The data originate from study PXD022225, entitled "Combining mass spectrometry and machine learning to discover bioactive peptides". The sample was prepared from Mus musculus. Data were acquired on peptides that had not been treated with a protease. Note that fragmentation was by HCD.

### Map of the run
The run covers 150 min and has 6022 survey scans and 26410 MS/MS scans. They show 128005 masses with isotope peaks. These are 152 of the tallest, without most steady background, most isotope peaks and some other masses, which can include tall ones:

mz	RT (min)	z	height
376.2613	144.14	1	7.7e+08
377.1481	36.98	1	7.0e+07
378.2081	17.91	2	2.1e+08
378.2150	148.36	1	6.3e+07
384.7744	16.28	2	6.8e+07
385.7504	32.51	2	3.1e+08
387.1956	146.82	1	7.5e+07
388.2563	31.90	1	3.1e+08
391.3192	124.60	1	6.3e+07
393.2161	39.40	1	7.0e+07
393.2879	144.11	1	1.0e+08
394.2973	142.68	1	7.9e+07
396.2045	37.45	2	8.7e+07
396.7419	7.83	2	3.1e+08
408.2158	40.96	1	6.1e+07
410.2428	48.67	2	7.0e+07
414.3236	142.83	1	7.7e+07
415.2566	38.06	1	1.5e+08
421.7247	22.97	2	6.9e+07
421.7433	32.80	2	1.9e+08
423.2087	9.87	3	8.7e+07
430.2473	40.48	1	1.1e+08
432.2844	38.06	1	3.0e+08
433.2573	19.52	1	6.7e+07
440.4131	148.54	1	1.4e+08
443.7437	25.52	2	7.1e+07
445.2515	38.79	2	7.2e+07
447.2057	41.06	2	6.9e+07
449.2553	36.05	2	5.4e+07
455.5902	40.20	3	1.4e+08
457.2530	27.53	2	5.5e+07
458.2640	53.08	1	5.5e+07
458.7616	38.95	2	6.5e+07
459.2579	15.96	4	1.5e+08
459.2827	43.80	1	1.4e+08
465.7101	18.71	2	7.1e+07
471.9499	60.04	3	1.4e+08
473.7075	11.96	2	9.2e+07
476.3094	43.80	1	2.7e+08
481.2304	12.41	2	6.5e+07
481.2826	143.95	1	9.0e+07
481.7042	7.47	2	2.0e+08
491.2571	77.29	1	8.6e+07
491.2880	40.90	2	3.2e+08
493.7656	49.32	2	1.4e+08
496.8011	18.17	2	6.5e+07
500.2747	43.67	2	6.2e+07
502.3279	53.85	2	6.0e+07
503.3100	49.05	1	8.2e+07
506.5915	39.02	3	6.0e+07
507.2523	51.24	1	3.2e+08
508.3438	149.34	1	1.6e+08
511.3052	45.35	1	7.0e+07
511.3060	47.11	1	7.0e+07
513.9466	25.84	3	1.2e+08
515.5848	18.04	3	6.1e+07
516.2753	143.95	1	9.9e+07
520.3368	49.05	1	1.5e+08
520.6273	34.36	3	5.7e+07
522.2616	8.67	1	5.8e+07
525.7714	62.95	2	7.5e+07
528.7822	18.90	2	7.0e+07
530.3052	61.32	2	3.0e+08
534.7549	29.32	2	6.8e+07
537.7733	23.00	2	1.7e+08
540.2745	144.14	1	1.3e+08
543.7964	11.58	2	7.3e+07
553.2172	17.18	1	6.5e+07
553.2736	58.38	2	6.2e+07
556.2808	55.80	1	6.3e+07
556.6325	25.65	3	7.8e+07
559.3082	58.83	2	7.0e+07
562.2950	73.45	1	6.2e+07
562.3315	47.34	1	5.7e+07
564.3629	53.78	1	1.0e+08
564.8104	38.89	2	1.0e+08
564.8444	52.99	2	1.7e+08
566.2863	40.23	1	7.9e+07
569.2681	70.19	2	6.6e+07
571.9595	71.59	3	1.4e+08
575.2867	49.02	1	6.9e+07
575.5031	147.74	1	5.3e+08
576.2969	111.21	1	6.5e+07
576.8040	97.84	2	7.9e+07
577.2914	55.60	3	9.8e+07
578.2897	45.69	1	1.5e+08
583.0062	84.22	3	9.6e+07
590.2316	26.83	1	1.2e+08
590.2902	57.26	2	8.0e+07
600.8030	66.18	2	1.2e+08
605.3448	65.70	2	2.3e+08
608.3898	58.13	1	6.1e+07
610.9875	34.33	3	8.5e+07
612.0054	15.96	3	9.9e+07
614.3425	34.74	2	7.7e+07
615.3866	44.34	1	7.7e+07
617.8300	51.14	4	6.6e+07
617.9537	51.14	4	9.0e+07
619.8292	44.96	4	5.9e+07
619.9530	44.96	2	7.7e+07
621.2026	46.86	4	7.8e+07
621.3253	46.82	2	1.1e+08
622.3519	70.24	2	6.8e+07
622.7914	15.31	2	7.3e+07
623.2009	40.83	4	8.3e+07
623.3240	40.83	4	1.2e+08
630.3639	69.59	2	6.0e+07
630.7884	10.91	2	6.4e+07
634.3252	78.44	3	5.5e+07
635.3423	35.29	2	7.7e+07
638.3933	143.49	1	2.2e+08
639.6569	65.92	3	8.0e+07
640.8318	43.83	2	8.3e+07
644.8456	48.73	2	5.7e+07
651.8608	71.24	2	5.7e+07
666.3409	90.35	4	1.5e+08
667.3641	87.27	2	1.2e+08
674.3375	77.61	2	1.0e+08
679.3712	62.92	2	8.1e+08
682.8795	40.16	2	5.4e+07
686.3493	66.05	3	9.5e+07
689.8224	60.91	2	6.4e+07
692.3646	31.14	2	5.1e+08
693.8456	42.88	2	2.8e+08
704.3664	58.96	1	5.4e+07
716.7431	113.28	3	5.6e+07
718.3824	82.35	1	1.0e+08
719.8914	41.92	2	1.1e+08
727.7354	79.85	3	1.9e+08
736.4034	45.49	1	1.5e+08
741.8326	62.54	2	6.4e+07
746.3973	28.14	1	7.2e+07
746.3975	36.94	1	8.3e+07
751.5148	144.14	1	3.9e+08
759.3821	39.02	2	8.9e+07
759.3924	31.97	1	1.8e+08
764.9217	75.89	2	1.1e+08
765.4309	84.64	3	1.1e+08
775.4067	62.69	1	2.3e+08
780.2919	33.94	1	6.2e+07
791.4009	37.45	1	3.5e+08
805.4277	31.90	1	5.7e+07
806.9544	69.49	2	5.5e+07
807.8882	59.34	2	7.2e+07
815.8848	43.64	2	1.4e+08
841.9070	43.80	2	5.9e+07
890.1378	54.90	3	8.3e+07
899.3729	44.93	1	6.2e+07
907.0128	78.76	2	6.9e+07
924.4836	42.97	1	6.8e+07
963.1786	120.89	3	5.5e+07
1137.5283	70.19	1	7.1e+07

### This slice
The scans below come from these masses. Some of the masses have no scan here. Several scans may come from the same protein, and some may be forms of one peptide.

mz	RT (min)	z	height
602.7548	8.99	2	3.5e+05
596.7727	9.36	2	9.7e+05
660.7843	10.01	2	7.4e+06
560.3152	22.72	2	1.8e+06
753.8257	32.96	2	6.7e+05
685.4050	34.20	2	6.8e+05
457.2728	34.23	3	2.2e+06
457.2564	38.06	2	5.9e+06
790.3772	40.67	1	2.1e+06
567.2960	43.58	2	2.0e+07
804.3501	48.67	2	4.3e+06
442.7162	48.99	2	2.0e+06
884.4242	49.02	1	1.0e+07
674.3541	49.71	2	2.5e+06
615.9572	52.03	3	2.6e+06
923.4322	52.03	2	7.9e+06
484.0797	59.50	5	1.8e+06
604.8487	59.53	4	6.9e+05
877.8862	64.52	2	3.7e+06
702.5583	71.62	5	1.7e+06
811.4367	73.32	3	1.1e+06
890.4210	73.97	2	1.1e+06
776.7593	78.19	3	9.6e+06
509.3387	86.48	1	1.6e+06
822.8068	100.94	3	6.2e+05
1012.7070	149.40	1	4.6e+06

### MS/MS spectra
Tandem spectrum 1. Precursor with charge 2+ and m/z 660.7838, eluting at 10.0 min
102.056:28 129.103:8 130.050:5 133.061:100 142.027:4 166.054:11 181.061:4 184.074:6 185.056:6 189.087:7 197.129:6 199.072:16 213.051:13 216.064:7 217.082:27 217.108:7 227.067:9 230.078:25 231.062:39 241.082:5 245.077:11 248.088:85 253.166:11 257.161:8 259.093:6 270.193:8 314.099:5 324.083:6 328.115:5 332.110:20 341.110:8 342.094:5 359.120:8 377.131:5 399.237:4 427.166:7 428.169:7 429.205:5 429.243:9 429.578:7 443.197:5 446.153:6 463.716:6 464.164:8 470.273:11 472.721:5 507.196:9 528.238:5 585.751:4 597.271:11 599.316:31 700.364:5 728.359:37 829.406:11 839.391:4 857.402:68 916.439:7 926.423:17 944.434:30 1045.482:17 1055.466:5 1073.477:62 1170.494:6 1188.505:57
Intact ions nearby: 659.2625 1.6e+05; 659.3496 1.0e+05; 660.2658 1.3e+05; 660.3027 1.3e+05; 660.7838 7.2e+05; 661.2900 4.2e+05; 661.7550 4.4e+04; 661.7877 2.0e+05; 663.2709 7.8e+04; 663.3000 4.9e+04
Likeliest peptide: LREAEEESEDN
Confidence in the match: very strong, 99%
Next best: nothing close
Protein: Eukaryotic translation initiation factor 4 gamma 3 (Eif4g3, Q80XI3)
Peak identities:
102.056 28 immonium E
129.103 8 n/a
130.050 5 n/a
133.061 100 y1
142.027 4 n/a
166.054 11 n/a
181.061 4 n/a
184.074 6 n/a
185.056 6 n/a
189.087 7 internal-ES-28
197.129 6 n/a
199.072 16 internal-ES-18
213.051 13 n/a
216.064 7 n/a
217.082 27 internal-ES
217.108 7 n/a
227.067 9 internal-ED-18
230.078 25 y2-18
231.062 39 y2-17
241.082 5 internal-EE-18
245.077 11 internal-ED
248.088 85 y2
253.166 11 b2-17
257.161 8 n/a
259.093 6 internal-EE
270.193 8 b2
314.099 5 internal-SED-18
324.083 6 n/a
328.115 5 n/a
332.110 20 internal-SED
341.110 8 n/a
342.094 5 n/a
359.120 8 y3-18
377.131 5 y3
399.237 4 b3
427.166 7 n/a
428.169 7 n/a
429.205 5 b7^2
429.243 9 n/a
429.578 7 n/a
443.197 5 n/a
446.153 6 y4-18
463.716 6 b8-18^2
464.164 8 y4
470.273 11 b4
472.721 5 b8^2
507.196 9 n/a
528.238 5 b9-18^2
585.751 4 b10-18^2
597.271 11 n/a
599.316 31 b5
700.364 5 a6
728.359 37 b6
829.406 11 a7
839.391 4 b7-18
857.402 68 b7
916.439 7 a8
926.423 17 b8-18
944.434 30 b8
1045.482 17 a9
1055.466 5 b9-18
1073.477 62 b9
1170.494 6 b10-18
1188.505 57 b10

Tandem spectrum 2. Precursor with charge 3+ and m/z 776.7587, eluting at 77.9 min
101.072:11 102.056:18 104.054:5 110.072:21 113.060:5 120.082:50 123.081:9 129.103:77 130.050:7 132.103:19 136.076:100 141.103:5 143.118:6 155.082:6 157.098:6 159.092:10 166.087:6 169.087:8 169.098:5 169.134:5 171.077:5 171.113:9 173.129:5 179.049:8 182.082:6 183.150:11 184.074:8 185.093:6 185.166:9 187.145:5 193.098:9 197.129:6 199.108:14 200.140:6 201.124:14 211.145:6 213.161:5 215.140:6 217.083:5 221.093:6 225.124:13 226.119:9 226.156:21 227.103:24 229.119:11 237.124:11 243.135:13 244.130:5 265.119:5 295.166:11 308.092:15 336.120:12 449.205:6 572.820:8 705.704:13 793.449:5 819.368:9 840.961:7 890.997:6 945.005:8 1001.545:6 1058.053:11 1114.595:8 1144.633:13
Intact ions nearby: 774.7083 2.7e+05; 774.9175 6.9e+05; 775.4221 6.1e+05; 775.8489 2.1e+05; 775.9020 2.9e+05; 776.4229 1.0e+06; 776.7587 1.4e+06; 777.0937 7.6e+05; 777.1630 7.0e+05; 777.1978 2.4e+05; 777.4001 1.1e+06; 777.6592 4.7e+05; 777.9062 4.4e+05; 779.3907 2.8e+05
Likeliest peptide: none found

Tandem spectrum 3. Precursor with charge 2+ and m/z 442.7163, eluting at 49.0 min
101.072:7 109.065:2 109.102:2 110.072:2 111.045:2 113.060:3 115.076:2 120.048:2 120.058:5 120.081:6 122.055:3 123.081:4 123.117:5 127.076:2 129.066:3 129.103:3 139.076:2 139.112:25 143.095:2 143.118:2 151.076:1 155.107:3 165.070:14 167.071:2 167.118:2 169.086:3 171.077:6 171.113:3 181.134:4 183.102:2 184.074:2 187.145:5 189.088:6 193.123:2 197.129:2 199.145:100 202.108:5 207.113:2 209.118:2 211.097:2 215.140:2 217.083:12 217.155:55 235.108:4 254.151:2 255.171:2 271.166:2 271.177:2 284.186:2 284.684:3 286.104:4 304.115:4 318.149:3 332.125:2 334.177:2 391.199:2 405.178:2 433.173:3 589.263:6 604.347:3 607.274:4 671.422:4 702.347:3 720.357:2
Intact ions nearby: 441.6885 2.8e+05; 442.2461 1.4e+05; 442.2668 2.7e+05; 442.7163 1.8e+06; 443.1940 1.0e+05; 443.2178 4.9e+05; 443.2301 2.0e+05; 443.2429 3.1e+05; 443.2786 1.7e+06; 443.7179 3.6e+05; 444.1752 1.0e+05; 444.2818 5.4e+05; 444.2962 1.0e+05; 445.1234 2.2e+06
Likeliest peptide: TDSFVGLM[Oxidation]-[Amidated]
Confidence in the match: very strong, 99%
Next best: nothing close
Protein: Protachykinin-1 (Tac1, P41539)
Peak identities:
101.072 7 y1-64
109.065 2 n/a
109.102 2 n/a
110.072 2 n/a
111.045 2 n/a
113.060 3 n/a
115.076 2 n/a
120.048 2 n/a
120.058 5 n/a
120.081 6 immonium F
122.055 3 n/a
123.081 4 n/a
123.117 5 n/a
127.076 2 n/a
129.066 3 n/a
129.103 3 n/a
139.076 2 n/a
139.112 25 n/a
143.095 2 n/a
143.118 2 n/a
151.076 1 n/a
155.107 3 n/a
165.070 14 y1
167.071 2 n/a
167.118 2 n/a
169.086 3 n/a
171.077 6 n/a
171.113 3 n/a
181.134 4 n/a
183.102 2 n/a
184.074 2 n/a
187.145 5 n/a
189.088 6 a2
193.123 2 n/a
197.129 2 n/a
199.145 100 n/a
202.108 5 n/a
207.113 2 n/a
209.118 2 n/a
211.097 2 n/a
215.140 2 n/a
217.083 12 b2
217.155 55 n/a
235.108 4 n/a
254.151 2 n/a
255.171 2 n/a
271.166 2 n/a
271.177 2 y3-64
284.186 2 n/a
284.684 3 n/a
286.104 4 b3-18
304.115 4 b3
318.149 3 n/a
332.125 2 n/a
334.177 2 n/a
391.199 2 n/a
405.178 2 n/a
433.173 3 b4-18
589.263 6 b6-18
604.347 3 y6-64
607.274 4 b6
671.422 4 n/a
702.347 3 b7-18
720.357 2 b7

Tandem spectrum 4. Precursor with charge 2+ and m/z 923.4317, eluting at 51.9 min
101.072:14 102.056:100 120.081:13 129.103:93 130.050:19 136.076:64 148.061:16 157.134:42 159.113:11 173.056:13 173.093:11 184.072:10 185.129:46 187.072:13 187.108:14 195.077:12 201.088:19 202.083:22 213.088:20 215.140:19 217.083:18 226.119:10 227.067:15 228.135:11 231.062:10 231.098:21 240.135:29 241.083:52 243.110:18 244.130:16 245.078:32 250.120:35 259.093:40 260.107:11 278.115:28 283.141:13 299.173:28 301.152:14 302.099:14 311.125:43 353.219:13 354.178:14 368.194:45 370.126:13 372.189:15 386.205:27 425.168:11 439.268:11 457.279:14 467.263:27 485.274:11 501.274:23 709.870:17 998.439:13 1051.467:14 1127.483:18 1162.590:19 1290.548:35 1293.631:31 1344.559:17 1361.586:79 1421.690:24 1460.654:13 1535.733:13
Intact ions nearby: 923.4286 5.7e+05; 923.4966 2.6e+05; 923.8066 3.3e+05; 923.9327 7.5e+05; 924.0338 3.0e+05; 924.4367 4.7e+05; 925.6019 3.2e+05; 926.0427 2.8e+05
Likeliest peptide: ALNSVAYERSAMQNYE
Confidence in the match: very strong, 99%
Next best: nothing close
Protein: Protachykinin-1 (Tac1, P41539)
Peak identities:
101.072 14 immonium Q
102.056 100 immonium E
120.081 13 n/a
129.103 93 n/a
130.050 19 y1-18
136.076 64 immonium Y
148.061 16 y1
157.134 42 a2
159.113 11 internal-SV-28
173.056 13 n/a
173.093 11 n/a
184.072 10 internal-NS-18
185.129 46 b2
187.072 13 n/a
187.108 14 internal-SV
195.077 12 n/a
201.088 19 n/a
202.083 22 internal-NS
213.088 20 n/a
215.140 19 n/a
217.083 18 n/a
226.119 10 n/a
227.067 15 n/a
228.135 11 internal-LN
231.062 10 n/a
231.098 21 n/a
240.135 29 n/a
241.083 52 n/a
243.110 18 internal-QN
244.130 16 n/a
245.078 32 n/a
250.120 35 internal-NY-28
259.093 40 n/a
260.107 11 internal-MQ
278.115 28 internal-NY
283.141 13 internal-NSV-18
299.173 28 b3
301.152 14 internal-NSV
302.099 14 n/a
311.125 43 y2
353.219 13 n/a
354.178 14 n/a
368.194 45 b4-18
370.126 13 n/a
372.189 15 internal-NSVA
386.205 27 b4
425.168 11 y3
439.268 11 n/a
457.279 14 a5
467.263 27 b5-18
485.274 11 b5
501.274 23 n/a
709.870 17 n/a
998.439 13 y8
1051.467 14 n/a
1127.483 18 y9
1162.590 19 b11
1290.548 35 y10
1293.631 31 b12
1344.559 17 y11-17
1361.586 79 y11
1421.690 24 b13
1460.654 13 y12
1535.733 13 b14

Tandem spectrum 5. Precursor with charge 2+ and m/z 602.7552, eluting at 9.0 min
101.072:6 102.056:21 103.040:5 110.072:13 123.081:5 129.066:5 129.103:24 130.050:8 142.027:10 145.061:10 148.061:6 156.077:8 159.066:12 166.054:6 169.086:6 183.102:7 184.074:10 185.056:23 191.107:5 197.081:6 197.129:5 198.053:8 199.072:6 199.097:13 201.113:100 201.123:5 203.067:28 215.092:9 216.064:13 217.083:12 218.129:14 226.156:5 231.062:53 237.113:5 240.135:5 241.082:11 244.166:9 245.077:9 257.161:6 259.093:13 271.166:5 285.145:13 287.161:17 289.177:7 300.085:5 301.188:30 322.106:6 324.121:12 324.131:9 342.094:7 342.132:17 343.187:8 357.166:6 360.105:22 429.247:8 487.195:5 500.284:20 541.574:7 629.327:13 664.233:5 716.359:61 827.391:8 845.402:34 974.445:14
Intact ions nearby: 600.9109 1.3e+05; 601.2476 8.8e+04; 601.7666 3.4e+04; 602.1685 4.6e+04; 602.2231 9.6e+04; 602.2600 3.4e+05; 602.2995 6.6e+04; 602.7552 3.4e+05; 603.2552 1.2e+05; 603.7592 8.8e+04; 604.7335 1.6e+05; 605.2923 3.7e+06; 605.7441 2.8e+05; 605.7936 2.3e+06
Likeliest peptide: DDEESEAQGPK
Confidence in the match: very strong, 99%
Next best: nothing close
Protein: Tubulin beta-3 chain (Tubb3, Q9ERD7)
Peak identities:
101.072 6 immonium Q
102.056 21 immonium E
103.040 5 n/a
110.072 13 n/a
123.081 5 n/a
129.066 5 n/a
129.103 24 y1-18
130.050 8 n/a
142.027 10 n/a
145.061 10 n/a
148.061 6 n/a
156.077 8 n/a
159.066 12 n/a
166.054 6 n/a
169.086 6 n/a
183.102 7 n/a
184.074 10 n/a
185.056 23 n/a
191.107 5 n/a
197.081 6 n/a
197.129 5 n/a
198.053 8 n/a
199.072 6 n/a
199.097 13 n/a
201.113 100 n/a
201.123 5 n/a
203.067 28 a2
215.092 9 n/a
216.064 13 n/a
217.083 12 n/a
218.129 14 n/a
226.156 5 y2-18
231.062 53 b2
237.113 5 n/a
240.135 5 n/a
241.082 11 n/a
244.166 9 y2
245.077 9 n/a
257.161 6 n/a
259.093 13 n/a
271.166 5 n/a
285.145 13 n/a
287.161 17 n/a
289.177 7 n/a
300.085 5 n/a
301.188 30 y3
322.106 6 n/a
324.121 12 n/a
324.131 9 n/a
342.094 7 b3-18
342.132 17 n/a
343.187 8 n/a
357.166 6 n/a
360.105 22 b3
429.247 8 y4
487.195 5 n/a
500.284 20 y5
541.574 7 n/a
629.327 13 y6
664.233 5 n/a
716.359 61 y7
827.391 8 y8-18
845.402 34 y8
974.445 14 y9

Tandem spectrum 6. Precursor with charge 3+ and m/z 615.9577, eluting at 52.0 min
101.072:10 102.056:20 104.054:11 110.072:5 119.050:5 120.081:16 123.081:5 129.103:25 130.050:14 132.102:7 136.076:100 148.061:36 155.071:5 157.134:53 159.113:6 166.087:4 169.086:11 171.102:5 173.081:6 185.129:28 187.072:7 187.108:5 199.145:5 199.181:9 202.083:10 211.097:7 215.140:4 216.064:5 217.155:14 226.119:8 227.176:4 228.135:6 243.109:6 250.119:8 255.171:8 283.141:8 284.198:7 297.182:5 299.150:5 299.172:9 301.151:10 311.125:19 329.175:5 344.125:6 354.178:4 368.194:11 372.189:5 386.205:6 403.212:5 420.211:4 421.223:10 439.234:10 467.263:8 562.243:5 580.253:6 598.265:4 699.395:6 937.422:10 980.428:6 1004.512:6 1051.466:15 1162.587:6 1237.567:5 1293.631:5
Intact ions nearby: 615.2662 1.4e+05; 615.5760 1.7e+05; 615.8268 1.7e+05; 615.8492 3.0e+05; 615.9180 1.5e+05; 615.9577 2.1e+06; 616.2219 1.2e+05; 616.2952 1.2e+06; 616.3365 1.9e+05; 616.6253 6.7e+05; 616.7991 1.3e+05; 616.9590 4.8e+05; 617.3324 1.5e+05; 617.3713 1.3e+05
Same neutral mass as scan 4, in a different charge state and at about the same time. Shared peaks include that scan's b2, b3, b4, b11, b12, y1 and y2.
Likeliest peptide: ALNSVAYERSAMQNYE
Confidence in the match: very strong, 99%
Next best: nothing close
Protein: Protachykinin-1 (Tac1, P41539)
Peak identities:
101.072 10 immonium Q
102.056 20 immonium E
104.054 11 immonium M
110.072 5 n/a
119.050 5 n/a
120.081 16 n/a
123.081 5 n/a
129.103 25 n/a
130.050 14 y1-18
132.102 7 n/a
136.076 100 immonium Y
148.061 36 y1
155.071 5 n/a
157.134 53 a2
159.113 6 internal-SV-28
166.087 4 n/a
169.086 11 n/a
171.102 5 n/a
173.081 6 n/a
185.129 28 b2
187.072 7 n/a
187.108 5 internal-SV
199.145 5 n/a
199.181 9 n/a
202.083 10 internal-NS
211.097 7 n/a
215.140 4 n/a
216.064 5 n/a
217.155 14 n/a
226.119 8 n/a
227.176 4 n/a
228.135 6 internal-LN
243.109 6 internal-QN
250.119 8 n/a
255.171 8 n/a
283.141 8 internal-NSV-18
284.198 7 n/a
297.182 5 n/a
299.150 5 n/a
299.172 9 b3
301.151 10 internal-NSV
311.125 19 y2
329.175 5 n/a
344.125 6 n/a
354.178 4 n/a
368.194 11 b4-18
372.189 5 internal-NSVA
386.205 6 b4
403.212 5 n/a
420.211 4 n/a
421.223 10 n/a
439.234 10 n/a
467.263 8 b5-18
562.243 5 n/a
580.253 6 n/a
598.265 4 n/a
699.395 6 n/a
937.422 10 n/a
980.428 6 y8-18
1004.512 6 b9
1051.466 15 n/a
1162.587 6 b11
1237.567 5 n/a
1293.631 5 b12

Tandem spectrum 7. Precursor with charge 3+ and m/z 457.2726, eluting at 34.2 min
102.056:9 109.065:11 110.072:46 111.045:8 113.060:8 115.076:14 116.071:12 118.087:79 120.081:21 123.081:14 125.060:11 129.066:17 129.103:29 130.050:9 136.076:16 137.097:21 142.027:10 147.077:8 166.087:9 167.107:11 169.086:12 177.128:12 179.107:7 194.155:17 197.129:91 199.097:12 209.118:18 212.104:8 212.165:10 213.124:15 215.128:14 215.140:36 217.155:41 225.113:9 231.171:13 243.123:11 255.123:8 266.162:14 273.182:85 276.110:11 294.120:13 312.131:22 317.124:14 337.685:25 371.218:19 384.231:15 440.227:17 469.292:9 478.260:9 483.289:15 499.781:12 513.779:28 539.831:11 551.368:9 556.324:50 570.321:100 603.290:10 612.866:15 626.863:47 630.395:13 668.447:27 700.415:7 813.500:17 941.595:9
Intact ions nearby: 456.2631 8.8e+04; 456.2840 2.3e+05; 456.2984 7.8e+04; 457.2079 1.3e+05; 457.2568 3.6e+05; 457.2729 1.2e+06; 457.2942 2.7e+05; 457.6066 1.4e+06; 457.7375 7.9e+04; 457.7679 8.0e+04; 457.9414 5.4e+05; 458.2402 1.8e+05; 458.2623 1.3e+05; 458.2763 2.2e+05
Likeliest peptide: SSHKYVPRAILV
Confidence in the match: very strong, 99%
Next best: nothing close
Protein: Tubulin beta-3 chain (Tubb3, Q9ERD7)
Peak identities:
102.056 9 n/a
109.065 11 n/a
110.072 46 immonium H
111.045 8 n/a
113.060 8 n/a
115.076 14 n/a
116.071 12 n/a
118.087 79 y1
120.081 21 n/a
123.081 14 n/a
125.060 11 n/a
129.066 17 n/a
129.103 29 n/a
130.050 9 n/a
136.076 16 immonium Y
137.097 21 n/a
142.027 10 n/a
147.077 8 a2
166.087 9 n/a
167.107 11 n/a
169.086 12 n/a
177.128 12 n/a
179.107 7 n/a
194.155 17 n/a
197.129 91 n/a
199.097 12 n/a
209.118 18 n/a
212.104 8 b4-17^2
212.165 10 n/a
213.124 15 n/a
215.128 14 n/a
215.140 36 n/a
217.155 41 n/a
225.113 9 n/a
231.171 13 y2
243.123 11 n/a
255.123 8 n/a
266.162 14 n/a
273.182 85 n/a
276.110 11 n/a
294.120 13 b3-18
312.131 22 b3
317.124 14 n/a
337.685 25 n/a
371.218 19 n/a
384.231 15 n/a
440.227 17 b4
469.292 9 n/a
478.260 9 b8^2
483.289 15 n/a
499.781 12 n/a
513.779 28 b9^2
539.831 11 n/a
551.368 9 internal-PRAIL
556.324 50 n/a
570.321 100 b10^2
603.290 10 b5
612.866 15 n/a
626.863 47 b11^2
630.395 13 n/a
668.447 27 y6
700.415 7 n/a
813.500 17 n/a
941.595 9 n/a

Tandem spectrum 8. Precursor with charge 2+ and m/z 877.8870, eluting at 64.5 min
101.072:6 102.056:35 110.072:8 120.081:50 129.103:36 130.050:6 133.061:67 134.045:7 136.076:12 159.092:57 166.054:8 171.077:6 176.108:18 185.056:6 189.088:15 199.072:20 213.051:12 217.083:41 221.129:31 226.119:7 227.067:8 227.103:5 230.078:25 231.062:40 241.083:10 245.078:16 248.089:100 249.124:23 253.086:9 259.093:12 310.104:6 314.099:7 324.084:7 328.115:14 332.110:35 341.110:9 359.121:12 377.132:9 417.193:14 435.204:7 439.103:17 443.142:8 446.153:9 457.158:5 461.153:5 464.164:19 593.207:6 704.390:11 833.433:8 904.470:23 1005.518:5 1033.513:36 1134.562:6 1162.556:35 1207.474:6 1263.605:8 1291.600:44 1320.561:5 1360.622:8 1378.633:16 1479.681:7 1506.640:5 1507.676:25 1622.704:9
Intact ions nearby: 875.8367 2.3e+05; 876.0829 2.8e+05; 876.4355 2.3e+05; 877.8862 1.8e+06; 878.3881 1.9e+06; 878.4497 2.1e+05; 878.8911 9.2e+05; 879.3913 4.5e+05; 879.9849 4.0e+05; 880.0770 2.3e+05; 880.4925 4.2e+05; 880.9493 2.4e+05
Relative to scan 1, the neutral mass is about 434.21 Da heavier. Shared peaks include that scan's y1, y2, y3 and y4. Moved by the same mass: that scan's b2 to 704.390 (b5 here), b3 to 833.433 (b6 here), b4 to 904.470 (b7 here), b5 to 1033.513 (b8 here), b6 to 1162.556 (b9 here).
Likeliest peptide: FTWLREAEEESEDN
Confidence in the match: very strong, 99%
Next best: nothing close
Protein: Eukaryotic translation initiation factor 4 gamma 3 (Eif4g3, Q80XI3)
Peak identities:
101.072 6 n/a
102.056 35 immonium E
110.072 8 n/a
120.081 50 immonium F
129.103 36 n/a
130.050 6 n/a
133.061 67 y1
134.045 7 n/a
136.076 12 n/a
159.092 57 immonium W
166.054 8 n/a
171.077 6 n/a
176.108 18 n/a
185.056 6 n/a
189.088 15 internal-ES-28
199.072 20 internal-ES-18
213.051 12 n/a
217.083 41 internal-ES
221.129 31 a2
226.119 7 n/a
227.067 8 internal-ED-18
227.103 5 n/a
230.078 25 y2-18
231.062 40 y2-17
241.083 10 internal-EE-18
245.078 16 internal-ED
248.089 100 y2
249.124 23 b2
253.086 9 n/a
259.093 12 internal-EE
310.104 6 n/a
314.099 7 internal-SED-18
324.084 7 n/a
328.115 14 n/a
332.110 35 internal-SED
341.110 9 n/a
359.121 12 y3-18
377.132 9 y3
417.193 14 b3-18
435.204 7 b3
439.103 17 n/a
443.142 8 n/a
446.153 9 y4-18
457.158 5 n/a
461.153 5 internal-ESED
464.164 19 y4
593.207 6 y5
704.390 11 b5
833.433 8 b6
904.470 23 b7
1005.518 5 a8
1033.513 36 b8
1134.562 6 a9
1162.556 35 b9
1207.474 6 y10
1263.605 8 a10
1291.600 44 b10
1320.561 5 y11
1360.622 8 b11-18
1378.633 16 b11
1479.681 7 a12
1506.640 5 y12
1507.676 25 b12
1622.704 9 b13

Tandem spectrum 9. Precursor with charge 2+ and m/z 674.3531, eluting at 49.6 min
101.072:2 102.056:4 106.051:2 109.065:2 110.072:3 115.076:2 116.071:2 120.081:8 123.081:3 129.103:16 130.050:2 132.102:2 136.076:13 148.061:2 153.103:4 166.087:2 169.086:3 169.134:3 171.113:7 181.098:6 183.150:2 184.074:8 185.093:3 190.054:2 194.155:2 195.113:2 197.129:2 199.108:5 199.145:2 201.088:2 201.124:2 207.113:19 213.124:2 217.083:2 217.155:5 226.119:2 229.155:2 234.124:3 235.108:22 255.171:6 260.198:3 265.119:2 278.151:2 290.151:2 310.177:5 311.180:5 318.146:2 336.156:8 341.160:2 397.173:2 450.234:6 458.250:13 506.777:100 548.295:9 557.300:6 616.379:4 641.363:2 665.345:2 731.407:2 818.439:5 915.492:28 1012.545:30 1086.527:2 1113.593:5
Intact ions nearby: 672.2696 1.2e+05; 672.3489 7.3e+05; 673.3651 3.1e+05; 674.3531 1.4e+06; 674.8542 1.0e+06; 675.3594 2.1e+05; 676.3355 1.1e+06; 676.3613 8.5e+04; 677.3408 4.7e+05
Likeliest peptide: AYTPPSDLQSRL
Confidence in the match: very strong, 99%
Next best: nothing close
Protein: Large ribosomal subunit protein mL50 (Mrpl50, Q8VDT9)
Peak identities:
101.072 2 immonium Q
102.056 4 n/a
106.051 2 n/a
109.065 2 n/a
110.072 3 n/a
115.076 2 n/a
116.071 2 n/a
120.081 8 n/a
123.081 3 n/a
129.103 16 n/a
130.050 2 n/a
132.102 2 y1
136.076 13 immonium Y
148.061 2 n/a
153.103 4 n/a
166.087 2 n/a
169.086 3 n/a
169.134 3 n/a
171.113 7 internal-TP-28
181.098 6 internal-TP-18
183.150 2 n/a
184.074 8 n/a
185.093 3 internal-PS
190.054 2 n/a
194.155 2 n/a
195.113 2 internal-PP
197.129 2 n/a
199.108 5 internal-TP
199.145 2 n/a
201.088 2 n/a
201.124 2 n/a
207.113 19 a2
213.124 2 n/a
217.083 2 n/a
217.155 5 n/a
226.119 2 n/a
229.155 2 n/a
234.124 3 n/a
235.108 22 b2
255.171 6 n/a
260.198 3 n/a
265.119 2 internal-YT
278.151 2 n/a
290.151 2 n/a
310.177 5 n/a
311.180 5 n/a
318.146 2 b3-18
336.156 8 b3
341.160 2 n/a
397.173 2 internal-PPSD
450.234 6 n/a
458.250 13 y8^2
506.777 100 y9^2
548.295 9 y10-18^2
557.300 6 y10^2
616.379 4 y5
641.363 2 n/a
665.345 2 parent-18^2
731.407 2 y6
818.439 5 y7
915.492 28 y8
1012.545 30 y9
1086.527 2 n/a
1113.593 5 y10

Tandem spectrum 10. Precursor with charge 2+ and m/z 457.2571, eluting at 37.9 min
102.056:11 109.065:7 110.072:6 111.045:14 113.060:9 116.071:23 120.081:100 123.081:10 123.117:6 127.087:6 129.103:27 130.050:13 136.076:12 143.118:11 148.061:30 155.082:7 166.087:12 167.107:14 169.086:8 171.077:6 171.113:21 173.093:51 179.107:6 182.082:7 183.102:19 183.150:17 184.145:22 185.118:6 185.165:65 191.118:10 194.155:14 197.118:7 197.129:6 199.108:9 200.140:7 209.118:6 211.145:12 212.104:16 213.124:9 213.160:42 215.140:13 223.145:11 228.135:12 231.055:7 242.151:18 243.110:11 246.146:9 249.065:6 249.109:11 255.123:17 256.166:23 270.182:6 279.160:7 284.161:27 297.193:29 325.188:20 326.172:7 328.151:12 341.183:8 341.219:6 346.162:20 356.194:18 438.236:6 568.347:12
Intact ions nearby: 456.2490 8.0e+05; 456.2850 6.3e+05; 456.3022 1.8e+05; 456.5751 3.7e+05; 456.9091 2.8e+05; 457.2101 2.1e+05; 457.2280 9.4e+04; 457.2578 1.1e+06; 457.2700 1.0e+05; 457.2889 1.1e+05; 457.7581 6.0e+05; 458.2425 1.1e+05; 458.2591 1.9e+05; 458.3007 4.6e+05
Likeliest peptide: IVIQNPTE
Confidence in the match: strong, 95%
Next best: nothing close
Protein: Dynein light chain roadblock-type 1 (Dynlrb1, P62627)
Peak identities:
102.056 11 immonium E
109.065 7 n/a
110.072 6 n/a
111.045 14 n/a
113.060 9 n/a
116.071 23 n/a
120.081 100 n/a
123.081 10 n/a
123.117 6 n/a
127.087 6 n/a
129.103 27 n/a
130.050 13 y1-18
136.076 12 n/a
143.118 11 n/a
148.061 30 y1
155.082 7 n/a
166.087 12 n/a
167.107 14 n/a
169.086 8 n/a
171.077 6 n/a
171.113 21 n/a
173.093 51 n/a
179.107 6 n/a
182.082 7 n/a
183.102 19 n/a
183.150 17 n/a
184.145 22 n/a
185.118 6 n/a
185.165 65 a2
191.118 10 n/a
194.155 14 n/a
197.118 7 n/a
197.129 6 n/a
199.108 9 n/a
200.140 7 n/a
209.118 6 n/a
211.145 12 n/a
212.104 16 n/a
213.124 9 n/a
213.160 42 b2
215.140 13 n/a
223.145 11 n/a
228.135 12 n/a
231.055 7 n/a
242.151 18 n/a
243.110 11 n/a
246.146 9 n/a
249.065 6 n/a
249.109 11 y2
255.123 17 n/a
256.166 23 n/a
270.182 6 n/a
279.160 7 n/a
284.161 27 n/a
297.193 29 n/a
325.188 20 n/a
326.172 7 n/a
328.151 12 y3-18
341.183 8 n/a
341.219 6 internal-VIQ
346.162 20 y3
356.194 18 internal-IQN
438.236 6 n/a
568.347 12 b5

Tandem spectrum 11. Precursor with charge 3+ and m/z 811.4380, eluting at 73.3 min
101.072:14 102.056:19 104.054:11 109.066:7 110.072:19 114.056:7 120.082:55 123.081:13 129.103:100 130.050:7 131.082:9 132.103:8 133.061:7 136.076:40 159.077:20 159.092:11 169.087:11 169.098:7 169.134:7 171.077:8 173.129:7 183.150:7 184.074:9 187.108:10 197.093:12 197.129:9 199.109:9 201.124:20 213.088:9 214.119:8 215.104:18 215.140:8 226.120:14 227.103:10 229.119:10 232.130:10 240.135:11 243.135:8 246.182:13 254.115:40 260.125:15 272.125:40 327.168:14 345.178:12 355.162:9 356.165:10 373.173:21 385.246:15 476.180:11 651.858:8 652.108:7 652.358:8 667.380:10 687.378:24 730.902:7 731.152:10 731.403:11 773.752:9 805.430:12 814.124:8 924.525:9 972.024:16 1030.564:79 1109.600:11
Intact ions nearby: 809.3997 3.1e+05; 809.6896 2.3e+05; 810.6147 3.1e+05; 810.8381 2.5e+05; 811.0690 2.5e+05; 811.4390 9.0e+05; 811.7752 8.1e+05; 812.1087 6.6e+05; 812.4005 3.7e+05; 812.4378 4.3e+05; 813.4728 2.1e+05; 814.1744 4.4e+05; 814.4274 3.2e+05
Likeliest peptide: [Acetyl]-ATGTPDSQARFGQSVKGLLTEKV
Confidence in the match: strong, 90%
Next best: nothing close
Protein: BLOC-1-related complex subunit 7 (Borcs7, Q9CRC6)
Peak identities:
101.072 14 immonium Q
102.056 19 immonium E
104.054 11 n/a
109.066 7 n/a
110.072 19 n/a
114.056 7 b1
120.082 55 immonium F
123.081 13 n/a
129.103 100 n/a
130.050 7 n/a
131.082 9 n/a
132.103 8 n/a
133.061 7 n/a
136.076 40 n/a
159.077 20 n/a
159.092 11 n/a
169.087 11 n/a
169.098 7 n/a
169.134 7 n/a
171.077 8 n/a
173.129 7 n/a
183.150 7 n/a
184.074 9 n/a
187.108 10 a2
197.093 12 b2-18
197.129 9 n/a
199.109 9 n/a
201.124 20 n/a
213.088 9 n/a
214.119 8 n/a
215.104 18 b2
215.140 8 n/a
226.120 14 n/a
227.103 10 n/a
229.119 10 n/a
232.130 10 n/a
240.135 11 n/a
243.135 8 n/a
246.182 13 y2
254.115 40 b3-18
260.125 15 internal-TGT
272.125 40 b3
327.168 14 n/a
345.178 12 a4
355.162 9 b4-18
356.165 10 n/a
373.173 21 b4
385.246 15 internal-GLLT
476.180 11 n/a
651.858 8 n/a
652.108 7 n/a
652.358 8 n/a
667.380 10 n/a
687.378 24 n/a
730.902 7 n/a
731.152 10 n/a
731.403 11 n/a
773.752 9 y22^3
805.430 12 parent-18^3
814.124 8 n/a
924.525 9 y17^2
972.024 16 n/a
1030.564 79 y19^2
1109.600 11 y21^2

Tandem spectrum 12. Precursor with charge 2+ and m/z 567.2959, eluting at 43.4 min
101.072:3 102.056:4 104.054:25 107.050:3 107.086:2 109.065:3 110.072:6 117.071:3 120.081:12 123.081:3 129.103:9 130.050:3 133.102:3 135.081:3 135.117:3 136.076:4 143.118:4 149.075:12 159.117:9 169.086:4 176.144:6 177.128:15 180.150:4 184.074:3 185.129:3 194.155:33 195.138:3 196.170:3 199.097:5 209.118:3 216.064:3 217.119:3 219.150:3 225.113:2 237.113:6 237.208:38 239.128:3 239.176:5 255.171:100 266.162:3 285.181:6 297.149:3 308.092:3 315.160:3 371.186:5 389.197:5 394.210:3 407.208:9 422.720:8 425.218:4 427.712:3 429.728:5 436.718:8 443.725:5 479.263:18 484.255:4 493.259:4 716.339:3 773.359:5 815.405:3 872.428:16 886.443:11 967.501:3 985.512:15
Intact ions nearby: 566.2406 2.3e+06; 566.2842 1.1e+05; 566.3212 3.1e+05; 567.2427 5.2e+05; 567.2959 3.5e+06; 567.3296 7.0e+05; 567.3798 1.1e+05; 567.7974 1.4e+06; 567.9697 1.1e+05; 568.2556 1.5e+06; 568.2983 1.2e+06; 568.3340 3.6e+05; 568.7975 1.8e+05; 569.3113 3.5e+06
Likeliest peptide: HKTDSFVGLM-[Amidated]
Confidence in the match: very strong, 98%
Next best: nothing close
Protein: Protachykinin-1 (Tac1, P41539)
Peak identities:
101.072 3 n/a
102.056 4 n/a
104.054 25 immonium M
107.050 3 n/a
107.086 2 n/a
109.065 3 n/a
110.072 6 immonium H
117.071 3 n/a
120.081 12 immonium F
123.081 3 n/a
129.103 9 n/a
130.050 3 n/a
133.102 3 n/a
135.081 3 n/a
135.117 3 n/a
136.076 4 n/a
143.118 4 n/a
149.075 12 y1
159.117 9 n/a
169.086 4 n/a
176.144 6 n/a
177.128 15 n/a
180.150 4 n/a
184.074 3 n/a
185.129 3 n/a
194.155 33 n/a
195.138 3 n/a
196.170 3 n/a
199.097 5 n/a
209.118 3 n/a
216.064 3 n/a
217.119 3 n/a
219.150 3 n/a
225.113 2 n/a
237.113 6 n/a
237.208 38 n/a
239.128 3 n/a
239.176 5 n/a
255.171 100 n/a
266.162 3 b2
285.181 6 n/a
297.149 3 n/a
308.092 3 n/a
315.160 3 n/a
371.186 5 n/a
389.197 5 n/a
394.210 3 n/a
407.208 9 n/a
422.720 8 n/a
425.218 4 n/a
427.712 3 b8-18^2
429.728 5 n/a
436.718 8 b8^2
443.725 5 n/a
479.263 18 n/a
484.255 4 b9-18^2
493.259 4 b9^2
716.339 3 b6
773.359 5 n/a
815.405 3 b7
872.428 16 b8
886.443 11 n/a
967.501 3 b9-18
985.512 15 b9

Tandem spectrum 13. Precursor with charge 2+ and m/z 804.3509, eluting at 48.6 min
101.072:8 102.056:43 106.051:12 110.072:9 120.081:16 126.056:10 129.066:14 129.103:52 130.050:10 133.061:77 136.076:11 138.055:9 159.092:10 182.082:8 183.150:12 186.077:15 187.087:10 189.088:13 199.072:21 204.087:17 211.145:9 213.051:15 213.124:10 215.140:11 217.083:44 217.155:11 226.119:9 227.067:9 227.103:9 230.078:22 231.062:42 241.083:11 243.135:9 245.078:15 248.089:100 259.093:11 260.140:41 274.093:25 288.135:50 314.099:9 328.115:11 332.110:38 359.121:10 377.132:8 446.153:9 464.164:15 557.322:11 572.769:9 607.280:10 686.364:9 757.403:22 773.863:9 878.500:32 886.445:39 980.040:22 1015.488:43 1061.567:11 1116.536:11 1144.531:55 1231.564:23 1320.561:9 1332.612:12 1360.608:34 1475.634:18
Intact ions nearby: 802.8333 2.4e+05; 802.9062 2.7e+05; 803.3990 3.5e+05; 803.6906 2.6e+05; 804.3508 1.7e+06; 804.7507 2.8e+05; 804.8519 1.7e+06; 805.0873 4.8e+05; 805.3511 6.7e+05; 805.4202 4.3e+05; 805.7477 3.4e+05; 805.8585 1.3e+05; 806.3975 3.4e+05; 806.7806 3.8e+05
Compared with scan 8, the neutral mass is about 147.07 Da lighter. Shared peaks include that scan's y1, y2, y3, y4 and y11. Shifted by that mass: that scan's b3 to 288.135 (b2 here), b5 to 557.322 (b4 here), b6 to 686.364 (b5 here), b7 to 757.403 (b6 here), b8 to 886.445 (b7 here).
Likeliest peptide: TWLREAEEESEDN
Confidence in the match: very strong, 99%
Next best: nothing close
Protein: Eukaryotic translation initiation factor 4 gamma 3 (Eif4g3, Q80XI3)
Peak identities:
101.072 8 n/a
102.056 43 immonium E
106.051 12 n/a
110.072 9 n/a
120.081 16 n/a
126.056 10 n/a
129.066 14 n/a
129.103 52 n/a
130.050 10 n/a
133.061 77 y1
136.076 11 n/a
138.055 9 n/a
159.092 10 immonium W
182.082 8 n/a
183.150 12 n/a
186.077 15 n/a
187.087 10 n/a
189.088 13 internal-ES-28
199.072 21 internal-ES-18
204.087 17 n/a
211.145 9 n/a
213.051 15 n/a
213.124 10 n/a
215.140 11 n/a
217.083 44 internal-ES
217.155 11 n/a
226.119 9 n/a
227.067 9 internal-ED-18
227.103 9 n/a
230.078 22 y2-18
231.062 42 y2-17
241.083 11 internal-EE-18
243.135 9 n/a
245.078 15 internal-ED
248.089 100 y2
259.093 11 internal-EE
260.140 41 a2
274.093 25 n/a
288.135 50 b2
314.099 9 internal-SED-18
328.115 11 n/a
332.110 38 internal-SED
359.121 10 y3-18
377.132 8 y3
446.153 9 y4-18
464.164 15 y4
557.322 11 b4
572.769 9 b9^2
607.280 10 b10-18^2
686.364 9 b5
757.403 22 b6
773.863 9 n/a
878.500 32 n/a
886.445 39 b7
980.040 22 n/a
1015.488 43 b8
1061.567 11 n/a
1116.536 11 a9
1144.531 55 b9
1231.564 23 b10
1320.561 9 y11
1332.612 12 a11
1360.608 34 b11
1475.634 18 b12

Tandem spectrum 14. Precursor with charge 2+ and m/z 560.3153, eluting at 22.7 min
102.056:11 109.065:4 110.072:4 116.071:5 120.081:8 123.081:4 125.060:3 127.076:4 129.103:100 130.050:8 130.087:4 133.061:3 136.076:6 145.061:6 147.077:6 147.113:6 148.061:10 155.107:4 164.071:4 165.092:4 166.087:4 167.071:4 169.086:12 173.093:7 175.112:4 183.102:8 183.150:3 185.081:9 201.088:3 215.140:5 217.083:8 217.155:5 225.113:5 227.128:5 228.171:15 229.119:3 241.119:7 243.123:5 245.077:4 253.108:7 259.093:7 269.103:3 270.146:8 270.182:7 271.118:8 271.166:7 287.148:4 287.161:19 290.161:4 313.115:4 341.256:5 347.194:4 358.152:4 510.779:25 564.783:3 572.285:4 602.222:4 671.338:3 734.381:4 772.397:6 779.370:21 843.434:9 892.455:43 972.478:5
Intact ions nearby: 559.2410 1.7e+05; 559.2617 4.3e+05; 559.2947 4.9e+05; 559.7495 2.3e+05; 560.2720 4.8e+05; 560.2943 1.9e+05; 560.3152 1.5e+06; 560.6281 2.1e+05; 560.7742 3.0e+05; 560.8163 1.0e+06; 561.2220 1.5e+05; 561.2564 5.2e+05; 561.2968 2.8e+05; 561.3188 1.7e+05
Likeliest peptide: VKLGNNFAEK
Confidence in the match: very strong, 99%
Next best: nothing close
Protein: Neuronal vesicle trafficking-associated protein 1 (Nsg1, Q62092)
Peak identities:
102.056 11 immonium E
109.065 4 n/a
110.072 4 n/a
116.071 5 n/a
120.081 8 immonium F
123.081 4 n/a
125.060 3 n/a
127.076 4 n/a
129.103 100 y1-18
130.050 8 n/a
130.087 4 y1-17
133.061 3 n/a
136.076 6 n/a
145.061 6 n/a
147.077 6 n/a
147.113 6 y1
148.061 10 n/a
155.107 4 n/a
164.071 4 n/a
165.092 4 n/a
166.087 4 n/a
167.071 4 n/a
169.086 12 n/a
173.093 7 n/a
175.112 4 n/a
183.102 8 n/a
183.150 3 n/a
185.081 9 n/a
201.088 3 n/a
215.140 5 n/a
217.083 8 n/a
217.155 5 n/a
225.113 5 n/a
227.128 5 n/a
228.171 15 b2
229.119 3 n/a
241.119 7 n/a
243.123 5 n/a
245.077 4 n/a
253.108 7 n/a
259.093 7 n/a
269.103 3 n/a
270.146 8 n/a
270.182 7 n/a
271.118 8 n/a
271.166 7 n/a
287.148 4 n/a
287.161 19 n/a
290.161 4 n/a
313.115 4 n/a
341.256 5 b3
347.194 4 y3
358.152 4 n/a
510.779 25 y9^2
564.783 3 n/a
572.285 4 n/a
602.222 4 n/a
671.338 3 n/a
734.381 4 n/a
772.397 6 n/a
779.370 21 y7
843.434 9 n/a
892.455 43 y8
972.478 5 n/a

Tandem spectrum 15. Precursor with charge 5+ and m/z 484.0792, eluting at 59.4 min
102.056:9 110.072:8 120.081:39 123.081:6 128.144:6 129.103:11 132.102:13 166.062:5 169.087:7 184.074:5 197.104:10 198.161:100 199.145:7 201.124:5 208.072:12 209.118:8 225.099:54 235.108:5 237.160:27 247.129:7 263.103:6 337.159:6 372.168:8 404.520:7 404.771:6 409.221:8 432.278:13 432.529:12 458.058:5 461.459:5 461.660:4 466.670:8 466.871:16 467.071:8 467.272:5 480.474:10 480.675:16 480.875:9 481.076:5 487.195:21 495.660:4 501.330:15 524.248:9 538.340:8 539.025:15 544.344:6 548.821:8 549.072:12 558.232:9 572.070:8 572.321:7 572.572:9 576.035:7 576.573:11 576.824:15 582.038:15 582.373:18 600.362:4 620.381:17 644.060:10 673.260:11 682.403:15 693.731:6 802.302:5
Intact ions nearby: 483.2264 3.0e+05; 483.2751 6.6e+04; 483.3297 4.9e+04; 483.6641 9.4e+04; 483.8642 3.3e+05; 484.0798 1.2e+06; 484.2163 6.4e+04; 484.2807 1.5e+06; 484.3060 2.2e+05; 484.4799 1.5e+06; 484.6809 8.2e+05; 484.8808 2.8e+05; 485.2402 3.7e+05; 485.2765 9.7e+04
Likeliest peptide: SHFDADEIKRLGKRFKKLDL
Confidence in the match: strong, 90%
Next best: nothing close
Protein: Calcineurin subunit B type 1 (Ppp3r1, Q63810)
Peak identities:
102.056 9 immonium E
110.072 8 immonium H
120.081 39 immonium F
123.081 6 n/a
128.144 6 n/a
129.103 11 n/a
132.102 13 y1
166.062 5 n/a
169.087 7 n/a
184.074 5 n/a
197.104 10 a2
198.161 100 n/a
199.145 7 n/a
201.124 5 n/a
208.072 12 n/a
209.118 8 n/a
225.099 54 b2
235.108 5 n/a
237.160 27 n/a
247.129 7 y2
263.103 6 n/a
337.159 6 n/a
372.168 8 b3
404.520 7 n/a
404.771 6 n/a
409.221 8 n/a
432.278 13 n/a
432.529 12 n/a
458.058 5 n/a
461.459 5 n/a
461.660 4 n/a
466.670 8 y19^5
466.871 16 y19^5+i
467.071 8 y19^5+2i
467.272 5 y19^5+3i
480.474 10 parent-18^5
480.675 16 parent-17^5
480.875 9 parent-17^5+i
481.076 5 parent-17^5+2i
487.195 21 b4
495.660 4 n/a
501.330 15 y12^3
524.248 9 n/a
538.340 8 n/a
539.025 15 y13^3
544.344 6 n/a
548.821 8 n/a
549.072 12 n/a
558.232 9 b5
572.070 8 n/a
572.321 7 n/a
572.572 9 n/a
576.035 7 n/a
576.573 11 n/a
576.824 15 n/a
582.038 15 y14^3
582.373 18 y14^3+i
600.362 4 n/a
620.381 17 y15^3
644.060 10 y16^3
673.260 11 b6
682.403 15 y17^3
693.731 6 n/a
802.302 5 b7

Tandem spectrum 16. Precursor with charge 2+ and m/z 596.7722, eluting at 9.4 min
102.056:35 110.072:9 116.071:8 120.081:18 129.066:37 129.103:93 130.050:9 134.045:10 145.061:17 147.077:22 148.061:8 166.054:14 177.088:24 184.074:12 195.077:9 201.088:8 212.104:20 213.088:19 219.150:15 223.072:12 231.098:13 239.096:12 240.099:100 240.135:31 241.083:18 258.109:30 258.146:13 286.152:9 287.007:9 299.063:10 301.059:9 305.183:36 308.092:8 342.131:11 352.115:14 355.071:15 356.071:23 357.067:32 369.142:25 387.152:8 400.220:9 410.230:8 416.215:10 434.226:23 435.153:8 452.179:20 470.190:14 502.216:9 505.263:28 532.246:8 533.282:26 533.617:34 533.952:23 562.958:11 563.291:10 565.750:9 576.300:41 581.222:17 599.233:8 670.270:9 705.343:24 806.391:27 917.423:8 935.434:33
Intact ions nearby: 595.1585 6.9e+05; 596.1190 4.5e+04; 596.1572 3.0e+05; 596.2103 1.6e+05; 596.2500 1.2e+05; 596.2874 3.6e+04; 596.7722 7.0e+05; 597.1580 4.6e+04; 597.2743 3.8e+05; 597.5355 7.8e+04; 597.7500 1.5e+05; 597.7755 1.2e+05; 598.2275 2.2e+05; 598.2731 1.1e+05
Likeliest peptide: EQETEAAEKSA
Confidence in the match: very strong, 99%
Next best: nothing close
Protein: Neuronal vesicle trafficking-associated protein 1 (Nsg1, Q62092)
Peak identities:
102.056 35 a1
110.072 9 n/a
116.071 8 n/a
120.081 18 n/a
129.066 37 n/a
129.103 93 n/a
130.050 9 n/a
134.045 10 n/a
145.061 17 n/a
147.077 22 n/a
148.061 8 n/a
166.054 14 n/a
177.088 24 y2
184.074 12 n/a
195.077 9 n/a
201.088 8 internal-EA
212.104 20 n/a
213.088 19 internal-ET-18
219.150 15 n/a
223.072 12 n/a
231.098 13 internal-ET
239.096 12 n/a
240.099 100 b2-18
240.135 31 internal-EK-18
241.083 18 b2-17
258.109 30 b2
258.146 13 internal-EK
286.152 9 n/a
287.007 9 n/a
299.063 10 n/a
301.059 9 n/a
305.183 36 y3
308.092 8 n/a
342.131 11 n/a
352.115 14 n/a
355.071 15 n/a
356.071 23 n/a
357.067 32 n/a
369.142 25 b3-18
387.152 8 b3
400.220 9 internal-AAEK
410.230 8 n/a
416.215 10 y4-18
434.226 23 y4
435.153 8 n/a
452.179 20 n/a
470.190 14 b4-18
502.216 9 n/a
505.263 28 y5
532.246 8 y10^2
533.282 26 n/a
533.617 34 n/a
533.952 23 n/a
562.958 11 n/a
563.291 10 n/a
565.750 9 n/a
576.300 41 y6
581.222 17 n/a
599.233 8 b5-18
670.270 9 b6-18
705.343 24 y7
806.391 27 y8
917.423 8 y9-18
935.434 33 y9

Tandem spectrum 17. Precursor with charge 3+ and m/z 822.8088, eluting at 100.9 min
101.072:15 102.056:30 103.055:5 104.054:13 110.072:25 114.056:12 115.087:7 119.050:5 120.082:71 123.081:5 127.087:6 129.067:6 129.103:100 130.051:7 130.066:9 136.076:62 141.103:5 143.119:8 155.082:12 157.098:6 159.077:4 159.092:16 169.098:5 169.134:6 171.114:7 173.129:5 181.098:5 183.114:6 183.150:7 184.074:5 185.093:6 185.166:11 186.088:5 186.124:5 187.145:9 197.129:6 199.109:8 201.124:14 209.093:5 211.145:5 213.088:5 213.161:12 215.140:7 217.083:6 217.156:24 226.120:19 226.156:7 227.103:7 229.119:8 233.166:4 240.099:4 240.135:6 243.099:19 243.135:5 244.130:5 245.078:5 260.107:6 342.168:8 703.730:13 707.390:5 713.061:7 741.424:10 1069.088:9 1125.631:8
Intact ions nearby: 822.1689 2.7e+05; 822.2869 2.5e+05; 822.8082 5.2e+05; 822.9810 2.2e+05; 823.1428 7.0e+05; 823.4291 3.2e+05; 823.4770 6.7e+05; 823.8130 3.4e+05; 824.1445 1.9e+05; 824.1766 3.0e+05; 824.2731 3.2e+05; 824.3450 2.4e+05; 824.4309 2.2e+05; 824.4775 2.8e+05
Likeliest peptide: [Acetyl]-AEVEETLKRLQSQKGVQGIIVV
Confidence in the match: weak, 60%
Next best: nothing close
Protein: Dynein light chain roadblock-type 1 (Dynlrb1, P62627), if the peptide is right
Peak identities:
101.072 15 immonium Q
102.056 30 immonium E
103.055 5 n/a
104.054 13 n/a
110.072 25 n/a
114.056 12 b1
115.087 7 n/a
119.050 5 n/a
120.082 71 n/a
123.081 5 n/a
127.087 6 n/a
129.067 6 n/a
129.103 100 n/a
130.051 7 n/a
130.066 9 n/a
136.076 62 n/a
141.103 5 n/a
143.119 8 n/a
155.082 12 n/a
157.098 6 n/a
159.077 4 n/a
159.092 16 n/a
169.098 5 n/a
169.134 6 n/a
171.114 7 n/a
173.129 5 n/a
181.098 5 n/a
183.114 6 n/a
183.150 7 n/a
184.074 5 n/a
185.093 6 n/a
185.166 11 n/a
186.088 5 n/a
186.124 5 n/a
187.145 9 n/a
197.129 6 n/a
199.109 8 n/a
201.124 14 n/a
209.093 5 n/a
211.145 5 n/a
213.088 5 n/a
213.161 12 n/a
215.140 7 n/a
217.083 6 n/a
217.156 24 y2
226.120 19 n/a
226.156 7 n/a
227.103 7 n/a
229.119 8 n/a
233.166 4 n/a
240.099 4 n/a
240.135 6 n/a
243.099 19 b2
243.135 5 n/a
244.130 5 n/a
245.078 5 n/a
260.107 6 n/a
342.168 8 b3
703.730 13 n/a
707.390 5 n/a
713.061 7 n/a
741.424 10 n/a
1069.088 9 b19^2
1125.631 8 b20^2

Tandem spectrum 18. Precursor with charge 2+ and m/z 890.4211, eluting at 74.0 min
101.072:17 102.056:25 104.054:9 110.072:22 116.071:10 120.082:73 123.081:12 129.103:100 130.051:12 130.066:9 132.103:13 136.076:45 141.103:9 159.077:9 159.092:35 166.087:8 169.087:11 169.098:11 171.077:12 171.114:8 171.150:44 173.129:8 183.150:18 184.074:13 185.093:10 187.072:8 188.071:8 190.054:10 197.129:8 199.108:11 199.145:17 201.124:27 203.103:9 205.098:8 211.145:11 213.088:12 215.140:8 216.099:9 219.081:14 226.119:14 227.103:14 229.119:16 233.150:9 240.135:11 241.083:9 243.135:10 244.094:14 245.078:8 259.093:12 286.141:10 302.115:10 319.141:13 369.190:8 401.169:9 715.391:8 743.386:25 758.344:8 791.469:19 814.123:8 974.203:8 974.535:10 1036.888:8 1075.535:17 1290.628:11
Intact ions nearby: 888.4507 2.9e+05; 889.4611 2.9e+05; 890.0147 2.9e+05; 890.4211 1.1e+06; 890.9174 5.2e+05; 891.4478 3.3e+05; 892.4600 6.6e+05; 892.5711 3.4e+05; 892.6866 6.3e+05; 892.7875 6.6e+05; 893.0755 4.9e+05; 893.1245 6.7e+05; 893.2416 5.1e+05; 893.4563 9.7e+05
Likeliest peptide: RPDNFIFGQSGAGNNW
Confidence in the match: strong, 90%
Next best: nothing close
Protein: Tubulin beta-3 chain (Tubb3, Q9ERD7)
Peak identities:
101.072 17 immonium Q
102.056 25 n/a
104.054 9 n/a
110.072 22 n/a
116.071 10 n/a
120.082 73 immonium F
123.081 12 n/a
129.103 100 n/a
130.051 12 n/a
130.066 9 n/a
132.103 13 n/a
136.076 45 n/a
141.103 9 n/a
159.077 9 n/a
159.092 35 immonium W
166.087 8 n/a
169.087 11 n/a
169.098 11 n/a
171.077 12 n/a
171.114 8 n/a
171.150 44 n/a
173.129 8 n/a
183.150 18 n/a
184.074 13 n/a
185.093 10 n/a
187.072 8 n/a
188.071 8 n/a
190.054 10 n/a
197.129 8 n/a
199.108 11 n/a
199.145 17 n/a
201.124 27 n/a
203.103 9 n/a
205.098 8 y1
211.145 11 n/a
213.088 12 n/a
215.140 8 n/a
216.099 9 internal-SGA
219.081 14 n/a
226.119 14 n/a
227.103 14 n/a
229.119 16 n/a
233.150 9 n/a
240.135 11 n/a
241.083 9 n/a
243.135 10 n/a
244.094 14 n/a
245.078 8 n/a
259.093 12 n/a
286.141 10 n/a
302.115 10 y2-17
319.141 13 y2
369.190 8 b3
401.169 9 n/a
715.391 8 a6
743.386 25 b6
758.344 8 n/a
791.469 19 n/a
814.123 8 n/a
974.203 8 n/a
974.535 10 n/a
1036.888 8 n/a
1075.535 17 b9
1290.628 11 b12

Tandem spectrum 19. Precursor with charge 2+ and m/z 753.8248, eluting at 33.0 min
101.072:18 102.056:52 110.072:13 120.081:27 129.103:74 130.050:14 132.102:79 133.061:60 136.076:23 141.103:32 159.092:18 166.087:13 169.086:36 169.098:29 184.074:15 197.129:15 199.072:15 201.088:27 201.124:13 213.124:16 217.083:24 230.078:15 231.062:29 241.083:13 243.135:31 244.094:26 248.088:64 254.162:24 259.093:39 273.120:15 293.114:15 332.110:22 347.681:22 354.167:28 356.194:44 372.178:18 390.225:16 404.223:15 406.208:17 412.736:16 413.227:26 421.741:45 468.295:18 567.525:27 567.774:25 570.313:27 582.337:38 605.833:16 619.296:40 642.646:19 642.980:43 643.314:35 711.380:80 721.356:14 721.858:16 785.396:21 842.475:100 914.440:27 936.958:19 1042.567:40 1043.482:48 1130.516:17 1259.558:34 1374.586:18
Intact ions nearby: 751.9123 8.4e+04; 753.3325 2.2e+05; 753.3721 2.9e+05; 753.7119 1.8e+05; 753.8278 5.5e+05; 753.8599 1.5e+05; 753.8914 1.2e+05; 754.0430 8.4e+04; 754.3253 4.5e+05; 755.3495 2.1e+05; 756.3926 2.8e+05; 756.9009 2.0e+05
Relative to scan 13, this peptide measures about 101.05 Da lighter. Shared peaks include scan 13's y1 and y2. Moved by the same mass: scan 13's b7 to 785.396 (b6 here), b8 to 914.440 (b7 here), b9 to 1043.482 (b8 here), b10 to 1130.516 (b9 here), b11 to 1259.558 (b10 here).
Likeliest peptide: WLREAEEESEDN
Confidence in the match: very strong, 99%
Next best: nothing close
Protein: Eukaryotic translation initiation factor 4 gamma 3 (Eif4g3, Q80XI3)
Peak identities:
101.072 18 n/a
102.056 52 immonium E
110.072 13 n/a
120.081 27 n/a
129.103 74 n/a
130.050 14 n/a
132.102 79 n/a
133.061 60 y1
136.076 23 n/a
141.103 32 n/a
159.092 18 immonium W
166.087 13 n/a
169.086 36 n/a
169.098 29 n/a
184.074 15 n/a
197.129 15 n/a
199.072 15 n/a
201.088 27 n/a
201.124 13 n/a
213.124 16 n/a
217.083 24 n/a
230.078 15 y2-18
231.062 29 y2-17
241.083 13 n/a
243.135 31 n/a
244.094 26 n/a
248.088 64 y2
254.162 24 n/a
259.093 39 n/a
273.120 15 n/a
293.114 15 n/a
332.110 22 n/a
347.681 22 n/a
354.167 28 n/a
356.194 44 n/a
372.178 18 n/a
390.225 16 n/a
404.223 15 n/a
406.208 17 n/a
412.736 16 n/a
413.227 26 n/a
421.741 45 n/a
468.295 18 n/a
567.525 27 n/a
567.774 25 n/a
570.313 27 n/a
582.337 38 n/a
605.833 16 n/a
619.296 40 n/a
642.646 19 n/a
642.980 43 n/a
643.314 35 n/a
711.380 80 n/a
721.356 14 n/a
721.858 16 n/a
785.396 21 b6
842.475 100 n/a
914.440 27 b7
936.958 19 n/a
1042.567 40 n/a
1043.482 48 b8
1130.516 17 b9
1259.558 34 b10
1374.586 18 b11

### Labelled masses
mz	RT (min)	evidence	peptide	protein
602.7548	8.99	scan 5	DDEESEAQGPK	Tubb3
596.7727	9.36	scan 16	EQETEAAEKSA	Nsg1
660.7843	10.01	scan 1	LREAEEESEDN	Eif4g3
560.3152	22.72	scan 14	VKLGNNFAEK	Nsg1
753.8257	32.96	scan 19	WLREAEEESEDN	Eif4g3
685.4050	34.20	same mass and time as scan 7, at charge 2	SSHKYVPRAILV	Tubb3
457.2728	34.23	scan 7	SSHKYVPRAILV	Tubb3
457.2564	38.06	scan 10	IVIQNPTE	Dynlrb1
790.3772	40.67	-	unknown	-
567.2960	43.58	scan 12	HKTDSFVGLM-[Amidated]	Tac1
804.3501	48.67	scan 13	TWLREAEEESEDN	Eif4g3
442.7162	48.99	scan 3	TDSFVGLM[Oxidation]-[Amidated]	Tac1
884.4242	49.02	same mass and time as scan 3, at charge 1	TDSFVGLM[Oxidation]-[Amidated]	Tac1
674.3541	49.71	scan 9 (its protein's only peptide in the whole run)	AYTPPSDLQSRL	Mrpl50 (rests on one peptide)
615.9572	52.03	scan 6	ALNSVAYERSAMQNYE	Tac1
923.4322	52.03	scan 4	ALNSVAYERSAMQNYE	Tac1
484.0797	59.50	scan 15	SHFDADEIKRLGKRFKKLDL	Ppp3r1
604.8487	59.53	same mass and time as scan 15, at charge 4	SHFDADEIKRLGKRFKKLDL	Ppp3r1
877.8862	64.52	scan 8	FTWLREAEEESEDN	Eif4g3
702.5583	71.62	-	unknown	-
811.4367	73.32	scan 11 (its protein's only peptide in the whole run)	[Acetyl]-ATGTPDSQARFGQSVKGLLTEKV	Borcs7 (rests on one peptide)
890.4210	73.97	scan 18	RPDNFIFGQSGAGNNW	Tubb3
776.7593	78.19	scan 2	unknown	-
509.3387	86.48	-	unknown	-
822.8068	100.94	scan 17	[Acetyl]-AEVEETLKRLQSQKGVQGIIVV (uncertain)	Dynlrb1, if the peptide is right
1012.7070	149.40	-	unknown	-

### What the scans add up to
- Scans 1, 8, 13 and 19: 4 peptides of Eukaryotic translation initiation factor 4 gamma 3 (Eif4g3, Q80XI3). These scans cover residues 1566-1579 of its 1579 residues.
- Scans 3, 4, 6 and 12: 3 peptides of Protachykinin-1 (Tac1, P41539). These scans cover residues 98-107 and 111-126 of its 130 residues.
- Scans 5, 7 and 18: 3 peptides of Tubulin beta-3 chain (Tubb3, Q9ERD7). These scans cover residues 55-66, 86-101 and 440-450 of its 450 residues.
- Scans 14 and 16: 2 peptides of Neuronal vesicle trafficking-associated protein 1 (Nsg1, Q62092). These scans cover residues 2-11 and 175-185 of its 185 residues.